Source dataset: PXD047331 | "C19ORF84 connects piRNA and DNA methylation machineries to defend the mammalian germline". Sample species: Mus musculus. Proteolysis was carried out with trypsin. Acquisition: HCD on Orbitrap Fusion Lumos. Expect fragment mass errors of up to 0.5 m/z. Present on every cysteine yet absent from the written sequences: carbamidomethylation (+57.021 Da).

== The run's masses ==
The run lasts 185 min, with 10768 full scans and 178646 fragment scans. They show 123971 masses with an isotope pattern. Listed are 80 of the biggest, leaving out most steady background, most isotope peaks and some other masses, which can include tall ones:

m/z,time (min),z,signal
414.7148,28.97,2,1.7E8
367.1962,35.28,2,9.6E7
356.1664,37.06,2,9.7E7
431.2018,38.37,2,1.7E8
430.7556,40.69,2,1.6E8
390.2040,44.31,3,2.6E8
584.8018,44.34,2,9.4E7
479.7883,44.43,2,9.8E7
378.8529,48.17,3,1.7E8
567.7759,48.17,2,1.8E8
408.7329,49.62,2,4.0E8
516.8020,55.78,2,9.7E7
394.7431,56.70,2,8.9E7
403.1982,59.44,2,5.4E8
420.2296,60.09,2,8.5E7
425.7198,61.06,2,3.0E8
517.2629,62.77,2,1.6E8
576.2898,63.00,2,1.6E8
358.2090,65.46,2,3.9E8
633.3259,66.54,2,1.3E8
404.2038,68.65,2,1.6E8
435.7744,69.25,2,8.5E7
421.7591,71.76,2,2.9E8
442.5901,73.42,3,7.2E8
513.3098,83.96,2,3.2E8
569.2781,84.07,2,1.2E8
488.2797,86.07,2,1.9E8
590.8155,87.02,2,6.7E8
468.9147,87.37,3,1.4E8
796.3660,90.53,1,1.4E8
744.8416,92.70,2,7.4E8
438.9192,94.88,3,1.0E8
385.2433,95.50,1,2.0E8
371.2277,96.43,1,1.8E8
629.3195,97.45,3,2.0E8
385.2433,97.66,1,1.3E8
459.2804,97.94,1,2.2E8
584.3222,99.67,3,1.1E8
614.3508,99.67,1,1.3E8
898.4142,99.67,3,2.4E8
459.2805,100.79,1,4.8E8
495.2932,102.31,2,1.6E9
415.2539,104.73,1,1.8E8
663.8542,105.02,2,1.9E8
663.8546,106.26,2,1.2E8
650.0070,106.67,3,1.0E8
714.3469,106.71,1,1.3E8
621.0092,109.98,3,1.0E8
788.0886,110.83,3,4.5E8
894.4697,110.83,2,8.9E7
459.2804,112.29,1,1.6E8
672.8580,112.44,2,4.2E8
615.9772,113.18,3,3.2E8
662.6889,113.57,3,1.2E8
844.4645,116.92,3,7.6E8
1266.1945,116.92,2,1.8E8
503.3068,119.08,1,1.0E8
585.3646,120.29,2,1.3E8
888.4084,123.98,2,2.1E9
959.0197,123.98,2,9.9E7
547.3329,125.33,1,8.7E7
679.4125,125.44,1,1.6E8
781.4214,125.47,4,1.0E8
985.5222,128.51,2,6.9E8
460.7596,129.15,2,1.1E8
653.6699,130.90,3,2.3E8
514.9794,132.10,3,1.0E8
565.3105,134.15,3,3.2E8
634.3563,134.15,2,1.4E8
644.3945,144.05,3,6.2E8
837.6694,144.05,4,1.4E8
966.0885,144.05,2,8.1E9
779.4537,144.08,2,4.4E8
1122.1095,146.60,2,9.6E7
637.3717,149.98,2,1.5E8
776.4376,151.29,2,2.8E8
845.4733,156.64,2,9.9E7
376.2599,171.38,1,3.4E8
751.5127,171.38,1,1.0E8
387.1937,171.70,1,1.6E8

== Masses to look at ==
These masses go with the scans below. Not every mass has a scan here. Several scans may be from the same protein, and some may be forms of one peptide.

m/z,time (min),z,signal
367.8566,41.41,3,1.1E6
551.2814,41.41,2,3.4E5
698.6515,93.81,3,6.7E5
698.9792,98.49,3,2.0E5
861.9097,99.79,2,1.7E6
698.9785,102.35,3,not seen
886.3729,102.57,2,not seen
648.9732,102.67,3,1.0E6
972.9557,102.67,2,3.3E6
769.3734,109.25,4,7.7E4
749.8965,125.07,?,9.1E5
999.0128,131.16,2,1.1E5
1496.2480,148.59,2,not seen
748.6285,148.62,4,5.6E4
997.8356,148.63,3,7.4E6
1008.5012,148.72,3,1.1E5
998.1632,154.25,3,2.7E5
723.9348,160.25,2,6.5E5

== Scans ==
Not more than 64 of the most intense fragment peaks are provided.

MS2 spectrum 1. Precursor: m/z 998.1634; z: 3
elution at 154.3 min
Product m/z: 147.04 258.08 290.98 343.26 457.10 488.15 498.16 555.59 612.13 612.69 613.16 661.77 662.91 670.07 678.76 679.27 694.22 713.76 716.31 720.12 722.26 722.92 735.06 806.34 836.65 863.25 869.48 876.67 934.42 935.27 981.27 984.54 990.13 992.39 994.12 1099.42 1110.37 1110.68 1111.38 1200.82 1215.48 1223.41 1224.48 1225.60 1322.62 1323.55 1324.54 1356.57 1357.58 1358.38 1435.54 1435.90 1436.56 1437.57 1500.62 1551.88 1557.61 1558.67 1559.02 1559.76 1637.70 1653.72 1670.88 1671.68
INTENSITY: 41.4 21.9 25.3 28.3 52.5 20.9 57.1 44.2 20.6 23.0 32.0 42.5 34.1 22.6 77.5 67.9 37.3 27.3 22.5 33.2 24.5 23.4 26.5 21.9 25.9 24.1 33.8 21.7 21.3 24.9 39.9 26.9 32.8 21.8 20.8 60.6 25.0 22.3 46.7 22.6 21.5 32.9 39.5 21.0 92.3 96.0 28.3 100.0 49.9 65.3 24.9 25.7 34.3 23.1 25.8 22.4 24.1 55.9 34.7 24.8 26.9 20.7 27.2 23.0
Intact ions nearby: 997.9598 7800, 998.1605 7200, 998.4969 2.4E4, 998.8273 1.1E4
Leading candidate: HIQEWGPFDLVIGGSPCN[+0.9840]DLSIVNPAR (prob. 95%)
From: DNA (cytosine-5)-methyltransferase 3A (Dnmt3a, O88508)
Fragment annotation: y12 at 1356.57 | b11 isotope at 1323.55 | b11 at 1322.62 | y12++ at 678.76 | y10 at 1099.42 | b8++ at 498.16 | y4 at 457.10 | y12 isotope at 1357.58 | b9++ at 555.59 | b11++ at 661.77 | b5 at 694.22 | y8 at 869.48 | b10 at 1223.41 | y3 at 343.26 | y13-NH3++ or y13-H2O++ at 713.76 | y16 at 1670.88 | y9 at 984.54 | y14 at 1500.62 | b9 at 1110.37 | b12 at 1435.54 | y13++ at 722.26 | y15 at 1557.61 | b10++ at 612.69 | precursor-H2O+++ at 992.39 | y16-NH3 at 1653.72

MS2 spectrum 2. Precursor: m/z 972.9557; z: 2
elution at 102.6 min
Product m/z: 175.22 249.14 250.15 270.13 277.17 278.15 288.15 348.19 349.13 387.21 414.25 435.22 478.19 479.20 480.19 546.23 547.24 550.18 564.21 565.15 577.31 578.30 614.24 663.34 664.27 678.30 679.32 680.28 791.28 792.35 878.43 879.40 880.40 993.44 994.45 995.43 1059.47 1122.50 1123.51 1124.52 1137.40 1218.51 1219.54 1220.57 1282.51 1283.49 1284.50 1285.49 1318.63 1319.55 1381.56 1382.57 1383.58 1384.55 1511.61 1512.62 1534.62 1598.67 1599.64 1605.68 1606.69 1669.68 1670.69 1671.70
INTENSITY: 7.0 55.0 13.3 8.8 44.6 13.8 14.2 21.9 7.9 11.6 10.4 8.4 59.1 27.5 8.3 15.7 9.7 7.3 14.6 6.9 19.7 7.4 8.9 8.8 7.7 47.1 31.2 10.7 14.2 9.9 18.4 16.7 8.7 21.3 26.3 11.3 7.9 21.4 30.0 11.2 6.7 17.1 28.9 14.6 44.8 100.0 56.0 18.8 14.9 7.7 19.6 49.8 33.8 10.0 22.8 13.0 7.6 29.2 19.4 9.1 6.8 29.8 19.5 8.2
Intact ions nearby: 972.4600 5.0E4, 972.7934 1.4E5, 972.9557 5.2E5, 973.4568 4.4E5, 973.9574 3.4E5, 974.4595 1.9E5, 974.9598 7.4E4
Leading candidate: YIASEVCEDSITVGM[+15.9949]VR (prob. 99%)
From: DNA (cytosine-5)-methyltransferase 3A (Dnmt3a, O88508)
Fragment annotation: y4 at 478.19 | a2 at 249.14 | y6 at 678.30 | y11 at 1282.51 | b2 at 277.17 | b3 at 348.19 | y10 at 1122.50 | y9 at 993.44 | y5 at 577.31 | y12 at 1381.56 | y8 at 878.43 | b5-H2O at 546.23 | b5 at 564.21 | y7 at 791.28 | b6 at 663.34 | b4 at 435.22 | b15 at 1671.70 | y5 isotope at 578.30 | y1 at 175.22 | b5 isotope at 565.15 | b10-NH3 at 1137.40

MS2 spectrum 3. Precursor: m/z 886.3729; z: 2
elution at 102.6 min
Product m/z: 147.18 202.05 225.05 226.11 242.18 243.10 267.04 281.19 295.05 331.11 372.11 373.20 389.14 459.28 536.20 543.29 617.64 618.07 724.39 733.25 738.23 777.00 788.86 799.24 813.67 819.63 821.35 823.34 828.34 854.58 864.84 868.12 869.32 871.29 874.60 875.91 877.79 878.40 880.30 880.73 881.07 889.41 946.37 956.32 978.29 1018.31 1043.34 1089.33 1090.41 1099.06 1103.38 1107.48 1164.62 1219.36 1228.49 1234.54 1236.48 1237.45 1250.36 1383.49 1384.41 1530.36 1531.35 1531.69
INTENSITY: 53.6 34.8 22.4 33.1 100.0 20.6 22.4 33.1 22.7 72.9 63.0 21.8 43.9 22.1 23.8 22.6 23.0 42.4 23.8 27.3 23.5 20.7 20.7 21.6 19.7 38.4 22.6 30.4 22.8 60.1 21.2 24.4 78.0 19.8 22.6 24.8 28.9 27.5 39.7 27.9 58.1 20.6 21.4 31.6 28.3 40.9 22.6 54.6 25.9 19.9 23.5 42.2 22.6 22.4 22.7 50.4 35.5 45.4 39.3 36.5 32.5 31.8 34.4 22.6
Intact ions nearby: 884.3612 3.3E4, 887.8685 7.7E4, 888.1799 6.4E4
Leading candidate: LQM[+15.9949]FFANNHDQEFD (prob. 99%)
From: DNA (cytosine-5)-methyltransferase 3A (Dnmt3a, O88508)
Fragment annotation: b2 at 242.18 | b3-NH3 at 372.11 | y9 at 1089.33 | b10 at 1234.54 | b3 at 389.14 | y8 at 1018.31 | y11 at 1383.49 | y10 at 1236.48 | y12 isotope at 1531.35 | y2 at 281.19 | y11 isotope at 1384.41 | y12 at 1530.36 | y9 isotope at 1090.41 | b4 at 536.20 | y10-NH3 at 1219.36 | b2-NH3 at 225.05 | b3-NH3 isotope at 373.20

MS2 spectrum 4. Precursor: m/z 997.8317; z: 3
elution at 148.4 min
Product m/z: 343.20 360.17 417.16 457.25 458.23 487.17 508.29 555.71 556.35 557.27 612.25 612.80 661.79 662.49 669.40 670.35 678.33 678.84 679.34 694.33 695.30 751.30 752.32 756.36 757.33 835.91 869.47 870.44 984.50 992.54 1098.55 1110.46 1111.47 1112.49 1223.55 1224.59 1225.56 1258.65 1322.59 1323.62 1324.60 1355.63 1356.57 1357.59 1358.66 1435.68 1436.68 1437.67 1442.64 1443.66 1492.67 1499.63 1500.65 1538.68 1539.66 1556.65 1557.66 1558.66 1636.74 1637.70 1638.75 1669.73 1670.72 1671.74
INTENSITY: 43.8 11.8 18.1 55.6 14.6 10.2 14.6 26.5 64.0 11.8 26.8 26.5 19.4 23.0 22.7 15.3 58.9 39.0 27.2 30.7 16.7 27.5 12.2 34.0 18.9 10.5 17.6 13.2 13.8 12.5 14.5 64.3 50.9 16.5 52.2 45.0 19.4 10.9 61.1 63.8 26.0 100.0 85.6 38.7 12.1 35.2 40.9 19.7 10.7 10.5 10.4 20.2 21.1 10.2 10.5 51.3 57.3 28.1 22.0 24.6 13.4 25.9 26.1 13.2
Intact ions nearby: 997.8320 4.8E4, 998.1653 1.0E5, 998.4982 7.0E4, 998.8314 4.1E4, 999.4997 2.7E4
Compared with scan 1, this peptide measures about 1.00 Da lighter. The peaks in common include that scan's b11, b11++, b12, y3, y4, y8, y9 and y12++.
Leading candidate: HIQEWGPFDLVIGGSPCNDLSIVNPAR (prob. 99%)
From: DNA (cytosine-5)-methyltransferase 3A (Dnmt3a, O88508)
Fragment annotation: y12 at 1355.63 | y12 isotope at 1356.57 | b9 at 1110.46 | y5 at 556.35 | b11 isotope at 1323.62 | b11 at 1322.59 | y12++ at 678.33 | y15 isotope at 1557.66 | y4 at 457.25 | b10 at 1223.55 | y15 at 1556.65 | b9 isotope at 1111.47 | b10 isotope at 1224.59 | y3 at 343.20 | b12 at 1435.68 | y7 at 756.36 | b5 at 694.33 | b6 at 751.30 | b10++ at 612.25 | b9++ at 555.71 | y16 isotope at 1670.72 | y16 at 1669.73 | b15 isotope at 1637.70 | y6 at 669.40 | b15 at 1636.74 | y14 isotope at 1500.65 | y14 at 1499.63 | b11++ at 661.79 | y7 isotope at 757.33 | y8 at 869.47 | b5 isotope at 695.30 | y4 isotope at 458.23 | b4 at 508.29 | y10 at 1098.55 | y9 at 984.50 | b6 isotope at 752.32 | y5 isotope at 557.27 | y11 at 1258.65 | y13 at 1442.64 | y16++ at 835.91 | y13 isotope at 1443.66 | y15-NH3 at 1539.66 | b13 at 1492.67 | y15-H2O at 1538.68

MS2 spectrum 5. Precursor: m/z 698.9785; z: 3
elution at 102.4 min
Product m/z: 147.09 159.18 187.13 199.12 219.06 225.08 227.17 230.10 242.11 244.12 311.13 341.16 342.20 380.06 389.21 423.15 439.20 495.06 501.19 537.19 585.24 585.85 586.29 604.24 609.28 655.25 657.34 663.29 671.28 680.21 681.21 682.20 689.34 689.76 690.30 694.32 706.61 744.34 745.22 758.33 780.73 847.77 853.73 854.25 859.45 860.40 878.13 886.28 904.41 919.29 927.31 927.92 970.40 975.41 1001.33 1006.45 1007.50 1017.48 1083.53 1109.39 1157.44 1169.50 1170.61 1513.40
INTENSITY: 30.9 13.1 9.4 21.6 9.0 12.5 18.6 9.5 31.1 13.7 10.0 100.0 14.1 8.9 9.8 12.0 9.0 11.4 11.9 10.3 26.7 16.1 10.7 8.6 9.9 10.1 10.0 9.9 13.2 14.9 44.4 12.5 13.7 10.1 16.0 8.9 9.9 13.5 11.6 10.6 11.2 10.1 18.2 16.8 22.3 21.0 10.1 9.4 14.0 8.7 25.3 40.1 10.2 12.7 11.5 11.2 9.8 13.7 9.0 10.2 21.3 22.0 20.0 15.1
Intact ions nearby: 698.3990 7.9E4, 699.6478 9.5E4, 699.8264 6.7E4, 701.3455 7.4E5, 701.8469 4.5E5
Leading candidate: LQM[+15.9949]FFAN[+0.9840]NHDQEFDPPK (prob. 50%); else LQM[+15.9949]FFANN[+0.9840]HDQEFDPPK (prob. 45%)
These differ only in where the modification sits.
From: DNA (cytosine-5)-methyltransferase 3A (Dnmt3a, O88508)
Fragment annotation (first sequence): y3 at 341.16 | b2 at 242.11 | y1 at 147.09 | y5-H2O at 585.24 | y15++ at 927.31 | y7 at 860.40 | y14++ at 853.73 | y2 at 244.12 | y11++ at 671.28 | y8 at 975.41 | b2-NH3 at 225.08 | y13++ at 780.73 | a5 or y16-H2O+++ at 655.25 | b14++ at 878.13 | b10-H2O++ at 609.28 | b3 at 389.21 | y4-NH3 at 439.20

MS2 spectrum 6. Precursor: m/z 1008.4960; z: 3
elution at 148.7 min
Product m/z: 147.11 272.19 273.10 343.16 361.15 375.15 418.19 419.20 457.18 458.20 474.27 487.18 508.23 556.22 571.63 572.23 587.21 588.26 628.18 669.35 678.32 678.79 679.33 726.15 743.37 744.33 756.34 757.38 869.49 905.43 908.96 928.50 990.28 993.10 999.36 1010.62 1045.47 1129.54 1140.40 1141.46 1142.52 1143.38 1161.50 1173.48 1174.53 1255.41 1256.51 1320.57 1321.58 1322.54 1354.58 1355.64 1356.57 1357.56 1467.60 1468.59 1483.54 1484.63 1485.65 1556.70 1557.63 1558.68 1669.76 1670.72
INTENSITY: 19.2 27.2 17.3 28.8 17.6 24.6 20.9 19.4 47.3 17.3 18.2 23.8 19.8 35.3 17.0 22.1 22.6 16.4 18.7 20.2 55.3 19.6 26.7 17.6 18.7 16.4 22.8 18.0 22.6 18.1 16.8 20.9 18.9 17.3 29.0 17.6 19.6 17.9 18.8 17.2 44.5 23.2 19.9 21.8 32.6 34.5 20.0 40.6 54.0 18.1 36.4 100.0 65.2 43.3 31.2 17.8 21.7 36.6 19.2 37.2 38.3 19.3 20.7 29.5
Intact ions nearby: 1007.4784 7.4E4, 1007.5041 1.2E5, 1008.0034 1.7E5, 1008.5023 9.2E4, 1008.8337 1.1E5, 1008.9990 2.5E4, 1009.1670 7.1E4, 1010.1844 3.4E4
Compared with scan 4, the neutral mass is about 31.99 Da heavier. Shared peaks include that scan's y4, y5, y6, y7, y8, y12, y15 and y16. Moved by the same mass, divided by the ion's charge: scan 4's b5 to 726.15, b9 to 1142.52, b10 to 1255.41, b10++ to 628.18, b11 to 1354.58.
Leading candidate: HIQEW[+31.9898]GPFDLVIGGSPCNDLSIVNPAR (prob. 85%); else none of these (prob. 15%)
From: DNA (cytosine-5)-methyltransferase 3A (Dnmt3a, O88508)
Fragment annotation: y12 at 1355.64 | y12 isotope at 1356.57 | y12++ or b11++ at 678.32 | y4 at 457.18 | b9 at 1142.52 | y15 isotope at 1557.63 | y15 at 1556.70 | b11 at 1354.58 | y5 at 556.22 | b10 at 1255.41 | b12 at 1467.60 | a8 or y19++ at 999.36 | y3 at 343.16 | b9 isotope at 1143.38 | y7 at 756.34 | y8 at 869.49 | b9++ at 572.23 | y16 at 1669.76 | y6 at 669.35 | b10 isotope at 1256.51 | b4 at 508.23 | b10++ at 628.18 | b12 isotope at 1468.59 | b3-H2O at 361.15 | b5 at 726.15 | y4 isotope at 458.20

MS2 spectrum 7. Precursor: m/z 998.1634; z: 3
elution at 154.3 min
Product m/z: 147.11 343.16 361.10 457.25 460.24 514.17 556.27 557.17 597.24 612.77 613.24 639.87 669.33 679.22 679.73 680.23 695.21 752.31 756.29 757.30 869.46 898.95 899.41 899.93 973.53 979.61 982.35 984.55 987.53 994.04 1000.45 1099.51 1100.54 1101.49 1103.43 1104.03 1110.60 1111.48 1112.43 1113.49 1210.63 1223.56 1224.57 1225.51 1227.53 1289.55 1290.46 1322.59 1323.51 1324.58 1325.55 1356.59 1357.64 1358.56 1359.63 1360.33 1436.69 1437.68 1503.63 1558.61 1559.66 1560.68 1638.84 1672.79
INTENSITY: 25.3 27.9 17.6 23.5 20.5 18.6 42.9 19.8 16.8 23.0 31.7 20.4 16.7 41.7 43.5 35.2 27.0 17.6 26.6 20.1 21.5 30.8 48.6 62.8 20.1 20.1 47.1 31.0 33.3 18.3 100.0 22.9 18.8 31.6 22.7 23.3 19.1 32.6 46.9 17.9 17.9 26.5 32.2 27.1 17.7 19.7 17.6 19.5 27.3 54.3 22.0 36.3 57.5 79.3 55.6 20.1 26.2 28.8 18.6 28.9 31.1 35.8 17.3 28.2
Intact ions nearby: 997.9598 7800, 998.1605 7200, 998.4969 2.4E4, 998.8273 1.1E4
The same precursor as scan 1 and at about the same time. Shared peaks include scan 1's b10++, b11, y3, y4, y8, y9, y10 and y12.
Leading candidate: HIQEWGPFDLVIGGSPCN[+0.9840]DLSIVNPAR (prob. 60%); else HIQ[+0.9840]EWGPFDLVIGGSPCNDLSIVNPAR (prob. 20%); else none of these (prob. 20%)
These differ only in where the modification sits.
From: DNA (cytosine-5)-methyltransferase 3A (Dnmt3a, O88508), if the peptide is right
Fragment annotation (first sequence): y5 at 556.27 | y12 at 1356.59 | y9 at 984.55 | y3 at 343.16 | y7 at 756.29 | b10 at 1223.56 | y4 at 457.25 | b10++ at 612.77 | y10 at 1099.51 | y8 at 869.46 | y5 isotope at 557.17 | b11 at 1322.59 | y10 isotope at 1100.54 | b3-H2O at 361.10 | y6 at 669.33

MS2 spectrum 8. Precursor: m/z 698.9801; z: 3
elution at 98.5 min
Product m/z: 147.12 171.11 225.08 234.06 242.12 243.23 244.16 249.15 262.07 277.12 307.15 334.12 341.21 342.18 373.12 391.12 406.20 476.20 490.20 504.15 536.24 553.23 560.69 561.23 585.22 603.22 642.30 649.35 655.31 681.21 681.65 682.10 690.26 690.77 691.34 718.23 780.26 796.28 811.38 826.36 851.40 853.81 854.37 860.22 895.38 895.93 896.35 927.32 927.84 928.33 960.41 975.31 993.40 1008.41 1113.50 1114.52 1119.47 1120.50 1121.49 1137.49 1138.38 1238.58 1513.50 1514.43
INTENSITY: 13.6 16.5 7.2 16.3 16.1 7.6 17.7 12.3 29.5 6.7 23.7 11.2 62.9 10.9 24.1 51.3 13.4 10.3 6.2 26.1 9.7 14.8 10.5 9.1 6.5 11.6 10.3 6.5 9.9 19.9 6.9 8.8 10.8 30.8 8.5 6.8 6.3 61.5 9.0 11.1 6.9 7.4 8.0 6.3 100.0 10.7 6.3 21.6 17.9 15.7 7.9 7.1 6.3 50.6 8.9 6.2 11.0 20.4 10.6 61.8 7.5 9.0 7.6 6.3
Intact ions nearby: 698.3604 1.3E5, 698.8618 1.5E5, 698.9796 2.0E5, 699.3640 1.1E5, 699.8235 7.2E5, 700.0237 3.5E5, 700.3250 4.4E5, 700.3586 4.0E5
Leading candidate: LQM[+15.9949]FFANN[+0.9840]HDQEFDPPK (prob. 45%); else LQM[+15.9949]FFAN[+0.9840]NHDQEFDPPK (prob. 40%)
These differ only in where the modification sits.
From: DNA (cytosine-5)-methyltransferase 3A (Dnmt3a, O88508)
Fragment annotation (first sequence): y3 at 341.21 | y15++ at 927.32 | b9 at 1120.50 | y2 at 244.16 | y3++ at 171.11 | b2 at 242.12 | y1 at 147.12 | y5 at 603.22 | b9 isotope at 1121.49 | b9++ at 560.69 | a5 or y16-H2O+++ at 655.31 | b4 at 536.24 | b13-H2O++ at 811.38 | y14++ at 854.37 | b2-NH3 at 225.08 | b7-NH3 at 851.40 | y5-H2O at 585.22 | y13++ at 780.26

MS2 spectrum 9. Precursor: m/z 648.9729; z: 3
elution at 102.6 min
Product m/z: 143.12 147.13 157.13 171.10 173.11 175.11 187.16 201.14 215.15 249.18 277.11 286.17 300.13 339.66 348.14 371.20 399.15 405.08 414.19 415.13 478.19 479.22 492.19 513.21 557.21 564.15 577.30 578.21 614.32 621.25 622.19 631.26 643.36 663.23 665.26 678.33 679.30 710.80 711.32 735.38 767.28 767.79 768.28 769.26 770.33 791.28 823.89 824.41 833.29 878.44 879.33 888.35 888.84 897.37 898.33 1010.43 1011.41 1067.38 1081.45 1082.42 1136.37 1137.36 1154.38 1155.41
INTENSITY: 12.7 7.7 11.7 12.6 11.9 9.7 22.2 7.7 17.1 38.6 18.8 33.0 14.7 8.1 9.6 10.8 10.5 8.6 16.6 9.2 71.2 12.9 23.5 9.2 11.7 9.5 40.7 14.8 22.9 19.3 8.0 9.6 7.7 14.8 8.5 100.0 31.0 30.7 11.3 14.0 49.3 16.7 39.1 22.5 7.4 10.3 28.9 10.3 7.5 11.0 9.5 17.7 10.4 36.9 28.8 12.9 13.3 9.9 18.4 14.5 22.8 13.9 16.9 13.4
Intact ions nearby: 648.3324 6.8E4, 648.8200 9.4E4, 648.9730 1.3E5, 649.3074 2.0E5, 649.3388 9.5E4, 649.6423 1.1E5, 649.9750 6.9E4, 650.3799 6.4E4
The same neutral mass as scan 2, at another charge and at about the same time. The peaks in common include that scan's b3, b5, b6, y1, y4, y5, y6 and y8.
Leading candidate: YIASEVCEDSITVGM[+15.9949]VR (prob. 99%)
From: DNA (cytosine-5)-methyltransferase 3A (Dnmt3a, O88508)
Fragment annotation: y6 at 678.33 | y4 at 478.19 | y5 at 577.30 | a2 at 249.18 | y6 isotope at 679.30 | b10-H2O at 1136.37 | b2 at 277.11 | b10 at 1154.38 | b6 at 663.23 | y5 isotope at 578.21 | b10-H2O isotope at 1137.36 | b10 isotope at 1155.41 | y4 isotope at 479.22 | y8 at 878.44 | b9 at 1067.38 | y1 at 175.11 | b3 at 348.14 | b5 at 564.15 | y6++ at 339.66

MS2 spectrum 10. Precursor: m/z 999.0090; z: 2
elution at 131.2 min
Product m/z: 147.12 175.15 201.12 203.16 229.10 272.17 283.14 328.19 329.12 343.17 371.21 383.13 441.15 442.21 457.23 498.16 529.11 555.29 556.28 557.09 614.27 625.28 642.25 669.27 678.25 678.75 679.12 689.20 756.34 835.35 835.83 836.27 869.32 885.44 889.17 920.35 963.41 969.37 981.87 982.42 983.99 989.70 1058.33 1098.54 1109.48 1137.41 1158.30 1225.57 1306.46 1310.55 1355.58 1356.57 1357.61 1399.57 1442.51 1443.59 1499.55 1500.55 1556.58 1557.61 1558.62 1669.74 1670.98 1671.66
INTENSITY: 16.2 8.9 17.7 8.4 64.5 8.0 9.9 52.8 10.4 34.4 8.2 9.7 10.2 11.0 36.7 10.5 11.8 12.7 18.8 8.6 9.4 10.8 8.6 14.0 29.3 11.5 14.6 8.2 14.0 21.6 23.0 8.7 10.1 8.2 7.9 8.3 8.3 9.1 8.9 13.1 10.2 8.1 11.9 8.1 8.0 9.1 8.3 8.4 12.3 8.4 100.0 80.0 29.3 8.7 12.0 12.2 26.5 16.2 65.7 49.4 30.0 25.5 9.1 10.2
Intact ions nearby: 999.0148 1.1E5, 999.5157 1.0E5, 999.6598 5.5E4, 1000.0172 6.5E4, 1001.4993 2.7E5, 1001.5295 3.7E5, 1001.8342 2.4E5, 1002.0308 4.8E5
Relative to scan 4, this peptide measures about 994.47 Da lighter. Recurring here: scan 4's y10, y12, y12++, y13, y14, y15, y16 and y16++. Moved by the same mass: scan 4's b10 to 229.10 (b2 here), b11 to 328.19 (b3 here), b12 to 441.15 (b4 here), b13 to 498.16 (b5 here), b15 to 642.25 (b7 here).
Leading candidate: DLVIGGSPCNDLSIVNPAR (prob. 99%)
From: DNA (cytosine-5)-methyltransferase 3A (Dnmt3a, O88508)
Fragment annotation: y12 at 1355.58 | y12 isotope at 1356.57 | y15 at 1556.58 | b2 at 229.10 | b3 at 328.19 | y15 isotope at 1557.61 | y4 at 457.23 | y3 at 343.17 | y12++ at 678.25 | y14 at 1499.55 | y16 at 1669.74 | y16++ at 835.83 | y5 at 556.28 | a2 at 201.12 | y14 isotope at 1500.55 | y7 at 756.34 | y6 at 669.27 | b6 at 555.29 | y13 isotope at 1443.59 | y13 at 1442.51 | b7-NH3 at 625.28 | b5 at 498.16 | b4 at 441.15 | y8 at 869.32 | a7 at 614.27 | y1 at 175.15 | b7 at 642.25 | y5 isotope at 557.09 | b13-H2O at 1310.55 | y17++ at 885.44 | y10 at 1098.54

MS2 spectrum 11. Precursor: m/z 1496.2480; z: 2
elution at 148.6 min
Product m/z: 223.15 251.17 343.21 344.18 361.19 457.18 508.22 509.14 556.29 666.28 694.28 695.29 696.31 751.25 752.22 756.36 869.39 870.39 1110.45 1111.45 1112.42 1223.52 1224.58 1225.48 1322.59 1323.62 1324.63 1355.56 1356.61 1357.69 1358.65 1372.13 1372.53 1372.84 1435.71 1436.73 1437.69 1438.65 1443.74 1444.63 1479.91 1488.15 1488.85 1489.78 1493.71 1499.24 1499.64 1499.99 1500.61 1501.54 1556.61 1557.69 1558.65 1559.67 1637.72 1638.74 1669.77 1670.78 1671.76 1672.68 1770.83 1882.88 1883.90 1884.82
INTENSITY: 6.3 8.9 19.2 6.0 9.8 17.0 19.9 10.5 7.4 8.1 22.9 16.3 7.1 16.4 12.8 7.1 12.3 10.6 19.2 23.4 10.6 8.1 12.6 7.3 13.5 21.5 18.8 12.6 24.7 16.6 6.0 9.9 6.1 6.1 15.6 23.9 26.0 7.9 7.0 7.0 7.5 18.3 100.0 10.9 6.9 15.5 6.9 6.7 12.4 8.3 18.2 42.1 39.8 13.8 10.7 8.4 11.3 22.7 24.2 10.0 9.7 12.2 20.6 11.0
The same neutral mass as scan 4, at another charge and at about the same time. Shared peaks include scan 4's y4, y5, y7, y8, y12, y14, y15 and y16.
Leading candidate: HIQEWGPFDLVIGGSPCNDLSIVNPAR (prob. 99%)
From: DNA (cytosine-5)-methyltransferase 3A (Dnmt3a, O88508)
Fragment annotation: b5 at 694.28 | b4 at 508.22 | b9 at 1110.45 | y3 at 343.21 | precursor-NH3++ at 1488.15 | y15 at 1556.61 | y4 at 457.18 | b6 at 751.25 | b12 at 1435.71 | b11 at 1322.59 | y12 at 1355.56 | y8 at 869.39 | y16 at 1669.77 | b3-H2O at 361.19 | b2 at 251.17 | a5 at 666.28 | b10 at 1223.52 | y5 at 556.29 | y7 at 756.36 | y14 at 1499.64 | a2 at 223.15

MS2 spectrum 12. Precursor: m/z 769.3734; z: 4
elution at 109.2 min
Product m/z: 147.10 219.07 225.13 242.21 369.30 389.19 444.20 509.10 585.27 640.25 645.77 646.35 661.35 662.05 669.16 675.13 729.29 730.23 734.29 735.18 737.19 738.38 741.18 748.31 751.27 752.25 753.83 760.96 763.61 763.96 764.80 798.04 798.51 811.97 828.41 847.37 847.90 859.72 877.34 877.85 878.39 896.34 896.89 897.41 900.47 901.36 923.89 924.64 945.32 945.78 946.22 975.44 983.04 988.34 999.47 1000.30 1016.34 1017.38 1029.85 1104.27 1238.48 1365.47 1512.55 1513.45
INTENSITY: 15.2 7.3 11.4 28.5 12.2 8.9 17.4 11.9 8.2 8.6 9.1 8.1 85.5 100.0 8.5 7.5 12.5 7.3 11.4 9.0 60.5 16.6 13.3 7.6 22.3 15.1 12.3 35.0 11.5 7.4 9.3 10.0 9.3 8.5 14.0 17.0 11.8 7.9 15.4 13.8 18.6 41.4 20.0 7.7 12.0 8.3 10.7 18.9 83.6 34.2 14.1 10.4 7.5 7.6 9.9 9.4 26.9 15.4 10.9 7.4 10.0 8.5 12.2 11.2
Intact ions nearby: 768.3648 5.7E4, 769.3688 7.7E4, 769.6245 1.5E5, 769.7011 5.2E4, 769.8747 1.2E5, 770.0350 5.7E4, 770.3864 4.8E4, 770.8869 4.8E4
Leading candidate: LQM[+15.9949]FFANNHDQEFDPPKVYPPVPAEK (prob. 90%)
From: DNA (cytosine-5)-methyltransferase 3A (Dnmt3a, O88508)
Fragment annotation: y12++ at 661.35 | y24+++ at 945.32 | y7 at 737.19 | y23+++ at 896.34 | b2 at 242.21 | y4 at 444.20 | y22+++ at 847.37 | y7 isotope at 738.38 | b14++ at 877.34 | y1 at 147.10 | y7++ at 369.30 | y8 at 900.47 | y15-H2O++ at 847.90 | b2-NH3 at 225.13 | y21+++ at 798.04 | y9 at 999.47 | b3 at 389.19 | y6 at 640.25 | y8 isotope at 901.36 | y19++ at 1104.27

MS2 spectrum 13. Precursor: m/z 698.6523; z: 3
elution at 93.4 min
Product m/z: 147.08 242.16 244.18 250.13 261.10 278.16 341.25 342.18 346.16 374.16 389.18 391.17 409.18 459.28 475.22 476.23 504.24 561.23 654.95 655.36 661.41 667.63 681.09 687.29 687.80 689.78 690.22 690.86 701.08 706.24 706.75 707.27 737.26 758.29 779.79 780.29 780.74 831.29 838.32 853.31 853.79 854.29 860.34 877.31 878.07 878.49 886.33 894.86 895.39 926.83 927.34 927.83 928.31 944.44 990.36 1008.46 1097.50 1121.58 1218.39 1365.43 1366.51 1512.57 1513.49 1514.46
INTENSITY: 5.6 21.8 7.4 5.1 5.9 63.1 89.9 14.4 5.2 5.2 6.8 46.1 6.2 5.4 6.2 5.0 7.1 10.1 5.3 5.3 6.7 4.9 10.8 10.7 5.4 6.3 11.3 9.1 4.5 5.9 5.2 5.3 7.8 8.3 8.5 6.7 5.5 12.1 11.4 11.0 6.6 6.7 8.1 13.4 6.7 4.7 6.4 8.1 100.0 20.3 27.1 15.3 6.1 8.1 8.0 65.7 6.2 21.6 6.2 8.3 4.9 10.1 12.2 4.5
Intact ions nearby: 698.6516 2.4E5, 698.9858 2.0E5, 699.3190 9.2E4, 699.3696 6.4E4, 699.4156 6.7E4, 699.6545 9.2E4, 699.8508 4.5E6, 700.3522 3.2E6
Relative to scan 12, this peptide measures about 980.53 Da lighter. Shared peaks include scan 12's b2, b3, b14++ and y1.
Leading candidate: LQM[+15.9949]FFANNHDQEFDPPK (prob. 99%)
From: DNA (cytosine-5)-methyltransferase 3A (Dnmt3a, O88508)
Fragment annotation: y3 at 341.25 | y15++ at 927.34 | b2 at 242.16 | b14++ at 877.31 | y14++ at 853.31 | y13++ at 779.79 | y7 at 860.34 | y2 at 244.18 | b3 at 389.18 | y12++ at 706.24 | y1 at 147.08

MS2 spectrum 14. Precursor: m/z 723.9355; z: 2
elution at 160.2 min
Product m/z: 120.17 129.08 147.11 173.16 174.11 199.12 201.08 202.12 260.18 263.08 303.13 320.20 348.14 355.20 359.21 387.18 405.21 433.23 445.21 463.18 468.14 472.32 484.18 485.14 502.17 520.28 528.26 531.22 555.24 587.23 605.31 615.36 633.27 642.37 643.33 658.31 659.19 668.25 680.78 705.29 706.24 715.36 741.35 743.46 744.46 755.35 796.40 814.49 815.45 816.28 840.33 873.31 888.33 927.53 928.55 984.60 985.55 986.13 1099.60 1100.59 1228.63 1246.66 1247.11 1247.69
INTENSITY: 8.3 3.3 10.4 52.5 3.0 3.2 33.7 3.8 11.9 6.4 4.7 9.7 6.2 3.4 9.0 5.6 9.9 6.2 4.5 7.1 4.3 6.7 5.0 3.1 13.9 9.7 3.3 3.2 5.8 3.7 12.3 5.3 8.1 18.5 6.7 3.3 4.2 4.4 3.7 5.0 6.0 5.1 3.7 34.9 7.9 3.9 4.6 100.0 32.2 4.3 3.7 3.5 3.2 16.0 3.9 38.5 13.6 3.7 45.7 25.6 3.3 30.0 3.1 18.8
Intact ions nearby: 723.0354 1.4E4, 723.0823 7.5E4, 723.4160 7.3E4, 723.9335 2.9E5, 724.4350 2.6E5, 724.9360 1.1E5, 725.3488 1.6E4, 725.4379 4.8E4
Leading candidate: SLFDGIATGLLVLK (prob. 99%)
From: DNA (cytosine-5)-methyltransferase 3A (Dnmt3a, O88508)
Fragment annotation: y8 at 814.49 | a2 at 173.16 | y11 at 1099.60 | y10 at 984.60 | y7 at 743.46 | b2 at 201.08 | y8 isotope at 815.45 | y12 at 1246.66 | y11 isotope at 1100.59 | y6 at 642.37 | y9 at 927.53 | b5-H2O at 502.17 | y10 isotope at 985.55 | a6 at 605.31 | y2 at 260.18 | y1 at 147.11 | a3 at 320.20 | b5 at 520.28 | y3 at 359.21 | imm. F at 120.17 | b6 at 633.27 | y7 isotope at 744.46 | b4 at 463.18 | y6 isotope at 643.33 | y4 at 472.32 | b3 at 348.14 | b6-H2O at 615.36 | y8-H2O at 796.40 | b4-H2O at 445.21 | y9 isotope at 928.55 | y1-H2O at 129.08 | y12-H2O at 1228.63

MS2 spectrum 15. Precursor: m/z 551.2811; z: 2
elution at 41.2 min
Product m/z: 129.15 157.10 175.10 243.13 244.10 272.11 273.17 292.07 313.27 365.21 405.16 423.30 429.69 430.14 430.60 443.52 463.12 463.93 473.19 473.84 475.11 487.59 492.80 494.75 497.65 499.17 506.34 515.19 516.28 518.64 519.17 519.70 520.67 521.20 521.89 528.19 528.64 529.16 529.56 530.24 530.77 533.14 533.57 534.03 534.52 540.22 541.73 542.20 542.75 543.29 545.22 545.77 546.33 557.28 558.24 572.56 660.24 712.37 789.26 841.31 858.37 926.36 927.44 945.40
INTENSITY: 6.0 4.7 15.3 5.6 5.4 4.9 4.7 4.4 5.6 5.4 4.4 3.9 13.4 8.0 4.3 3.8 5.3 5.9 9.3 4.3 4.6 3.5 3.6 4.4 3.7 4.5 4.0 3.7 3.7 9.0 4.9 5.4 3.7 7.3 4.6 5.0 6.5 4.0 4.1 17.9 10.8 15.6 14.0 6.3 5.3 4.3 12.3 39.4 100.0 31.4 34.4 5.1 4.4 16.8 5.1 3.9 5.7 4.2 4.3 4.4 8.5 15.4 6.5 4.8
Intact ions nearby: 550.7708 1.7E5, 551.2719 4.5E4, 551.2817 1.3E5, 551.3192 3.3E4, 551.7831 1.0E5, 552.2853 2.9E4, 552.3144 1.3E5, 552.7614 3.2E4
Leading candidate: RREDWPSR (prob. 95%)
From: DNA (cytosine-5)-methyltransferase 3A (Dnmt3a, O88508)
Fragment annotation: precursor-H2O++ at 542.75 | y4 at 545.22 | b4 at 557.28 | y1 at 175.10 | y7++ at 473.19 | a1 at 129.15 | y5 at 660.24 | b2 at 313.27 | b4 isotope at 558.24 | y7 at 945.40 | y1-H2O at 157.10 | y6 at 789.26 | b4-NH3 at 540.22

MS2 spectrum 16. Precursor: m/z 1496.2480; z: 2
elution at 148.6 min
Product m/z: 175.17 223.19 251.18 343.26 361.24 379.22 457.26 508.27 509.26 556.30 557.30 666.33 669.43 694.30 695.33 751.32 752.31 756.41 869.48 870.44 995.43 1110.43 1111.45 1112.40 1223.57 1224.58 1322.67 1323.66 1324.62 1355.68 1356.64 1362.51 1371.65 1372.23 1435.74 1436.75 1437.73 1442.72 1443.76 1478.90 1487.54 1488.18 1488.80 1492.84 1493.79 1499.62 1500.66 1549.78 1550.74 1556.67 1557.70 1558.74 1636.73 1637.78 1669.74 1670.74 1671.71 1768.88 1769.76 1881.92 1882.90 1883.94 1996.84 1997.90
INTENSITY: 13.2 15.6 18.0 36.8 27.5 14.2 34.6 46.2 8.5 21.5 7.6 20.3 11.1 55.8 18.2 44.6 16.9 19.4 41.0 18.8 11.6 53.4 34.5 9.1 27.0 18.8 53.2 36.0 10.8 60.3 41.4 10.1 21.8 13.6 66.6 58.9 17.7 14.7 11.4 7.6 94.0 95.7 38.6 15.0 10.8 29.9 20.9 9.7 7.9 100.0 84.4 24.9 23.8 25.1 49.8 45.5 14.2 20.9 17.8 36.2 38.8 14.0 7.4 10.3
Same precursor as scan 11 and at about the same time. Recurring here: scan 11's y4, y5, y7, y8, y12, y14, y15 and y16.
Leading candidate: HIQEWGPFDLVIGGSPCNDLSIVNPAR (prob. 99%)
From: DNA (cytosine-5)-methyltransferase 3A (Dnmt3a, O88508)
Fragment annotation: y15 at 1556.67 | precursor-NH3++ at 1488.18 | precursor-H2O++ at 1487.54 | y15 isotope at 1557.70 | b12 at 1435.74 | y12 at 1355.68 | b12 isotope at 1436.75 | b5 at 694.30 | b9 at 1110.43 | b11 at 1322.67 | y16 at 1669.74 | b4 at 508.27 | y16 isotope at 1670.74 | b6 at 751.32 | y12 isotope at 1356.64 | y8 at 869.48 | y18 isotope at 1882.90 | y3 at 343.26 | y18 at 1881.92 | b11 isotope at 1323.66 | y4 at 457.26 | b9 isotope at 1111.45 | y14 at 1499.62 | b3-H2O at 361.24 | b10 at 1223.57 | b15 isotope at 1637.78 | b15 at 1636.73 | y25++ at 1371.65 | y5 at 556.30 | y14 isotope at 1500.66 | y17 at 1768.88 | a5 at 666.33 | y7 at 756.41 | y8 isotope at 870.44 | b10 isotope at 1224.58 | b5 isotope at 695.33 | b2 at 251.18 | y17 isotope at 1769.76 | b6 isotope at 752.31 | a2 at 223.19 | b13 at 1492.84 | y13 at 1442.72 | b3 at 379.22 | y1 at 175.17 | b8 at 995.43 | y13 isotope at 1443.76 | y6 at 669.43 | b13 isotope at 1493.79 | y19 isotope at 1997.90 | b14 at 1549.78 | b4 isotope at 509.26 | b14 isotope at 1550.74 | y5 isotope at 557.30 | y19 at 1996.84

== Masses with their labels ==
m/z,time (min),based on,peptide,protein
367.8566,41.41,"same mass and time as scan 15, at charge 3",RREDWPSR,Dnmt3a
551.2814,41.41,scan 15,RREDWPSR,Dnmt3a
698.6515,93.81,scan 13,LQM[+15.9949]FFANNHDQEFDPPK,Dnmt3a
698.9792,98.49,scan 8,LQM[+15.9949]FFANN[+0.9840]HDQEFDPPK (site uncertain),Dnmt3a
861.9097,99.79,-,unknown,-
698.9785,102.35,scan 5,LQM[+15.9949]FFAN[+0.9840]NHDQEFDPPK (site uncertain),Dnmt3a
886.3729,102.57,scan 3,LQM[+15.9949]FFANNHDQEFD,Dnmt3a
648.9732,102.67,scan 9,YIASEVCEDSITVGM[+15.9949]VR,Dnmt3a
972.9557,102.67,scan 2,YIASEVCEDSITVGM[+15.9949]VR,Dnmt3a
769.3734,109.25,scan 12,LQM[+15.9949]FFANNHDQEFDPPKVYPPVPAEK,Dnmt3a
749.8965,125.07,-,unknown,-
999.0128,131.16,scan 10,DLVIGGSPCNDLSIVNPAR,Dnmt3a
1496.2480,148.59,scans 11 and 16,HIQEWGPFDLVIGGSPCNDLSIVNPAR,Dnmt3a
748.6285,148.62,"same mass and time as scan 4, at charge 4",HIQEWGPFDLVIGGSPCNDLSIVNPAR,Dnmt3a
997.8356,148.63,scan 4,HIQEWGPFDLVIGGSPCNDLSIVNPAR,Dnmt3a
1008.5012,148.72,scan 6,HIQEW[+31.9898]GPFDLVIGGSPCNDLSIVNPAR,Dnmt3a
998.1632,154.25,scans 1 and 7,HIQEWGPFDLVIGGSPCN[+0.9840]DLSIVNPAR,Dnmt3a
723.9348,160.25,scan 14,SLFDGIATGLLVLK,Dnmt3a

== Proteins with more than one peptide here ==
- Scans 1, 2, 3, 4, 5, 6, 8, 9, 10, 11, 12, 13, 14, 15 and 16: 8 peptides of DNA (cytosine-5)-methyltransferase 3A (Dnmt3a, O88508). These scans cover residues 593-626, 634-647, 656-672 and 690-716 of its 908 residues. Scan 7 may belong here too.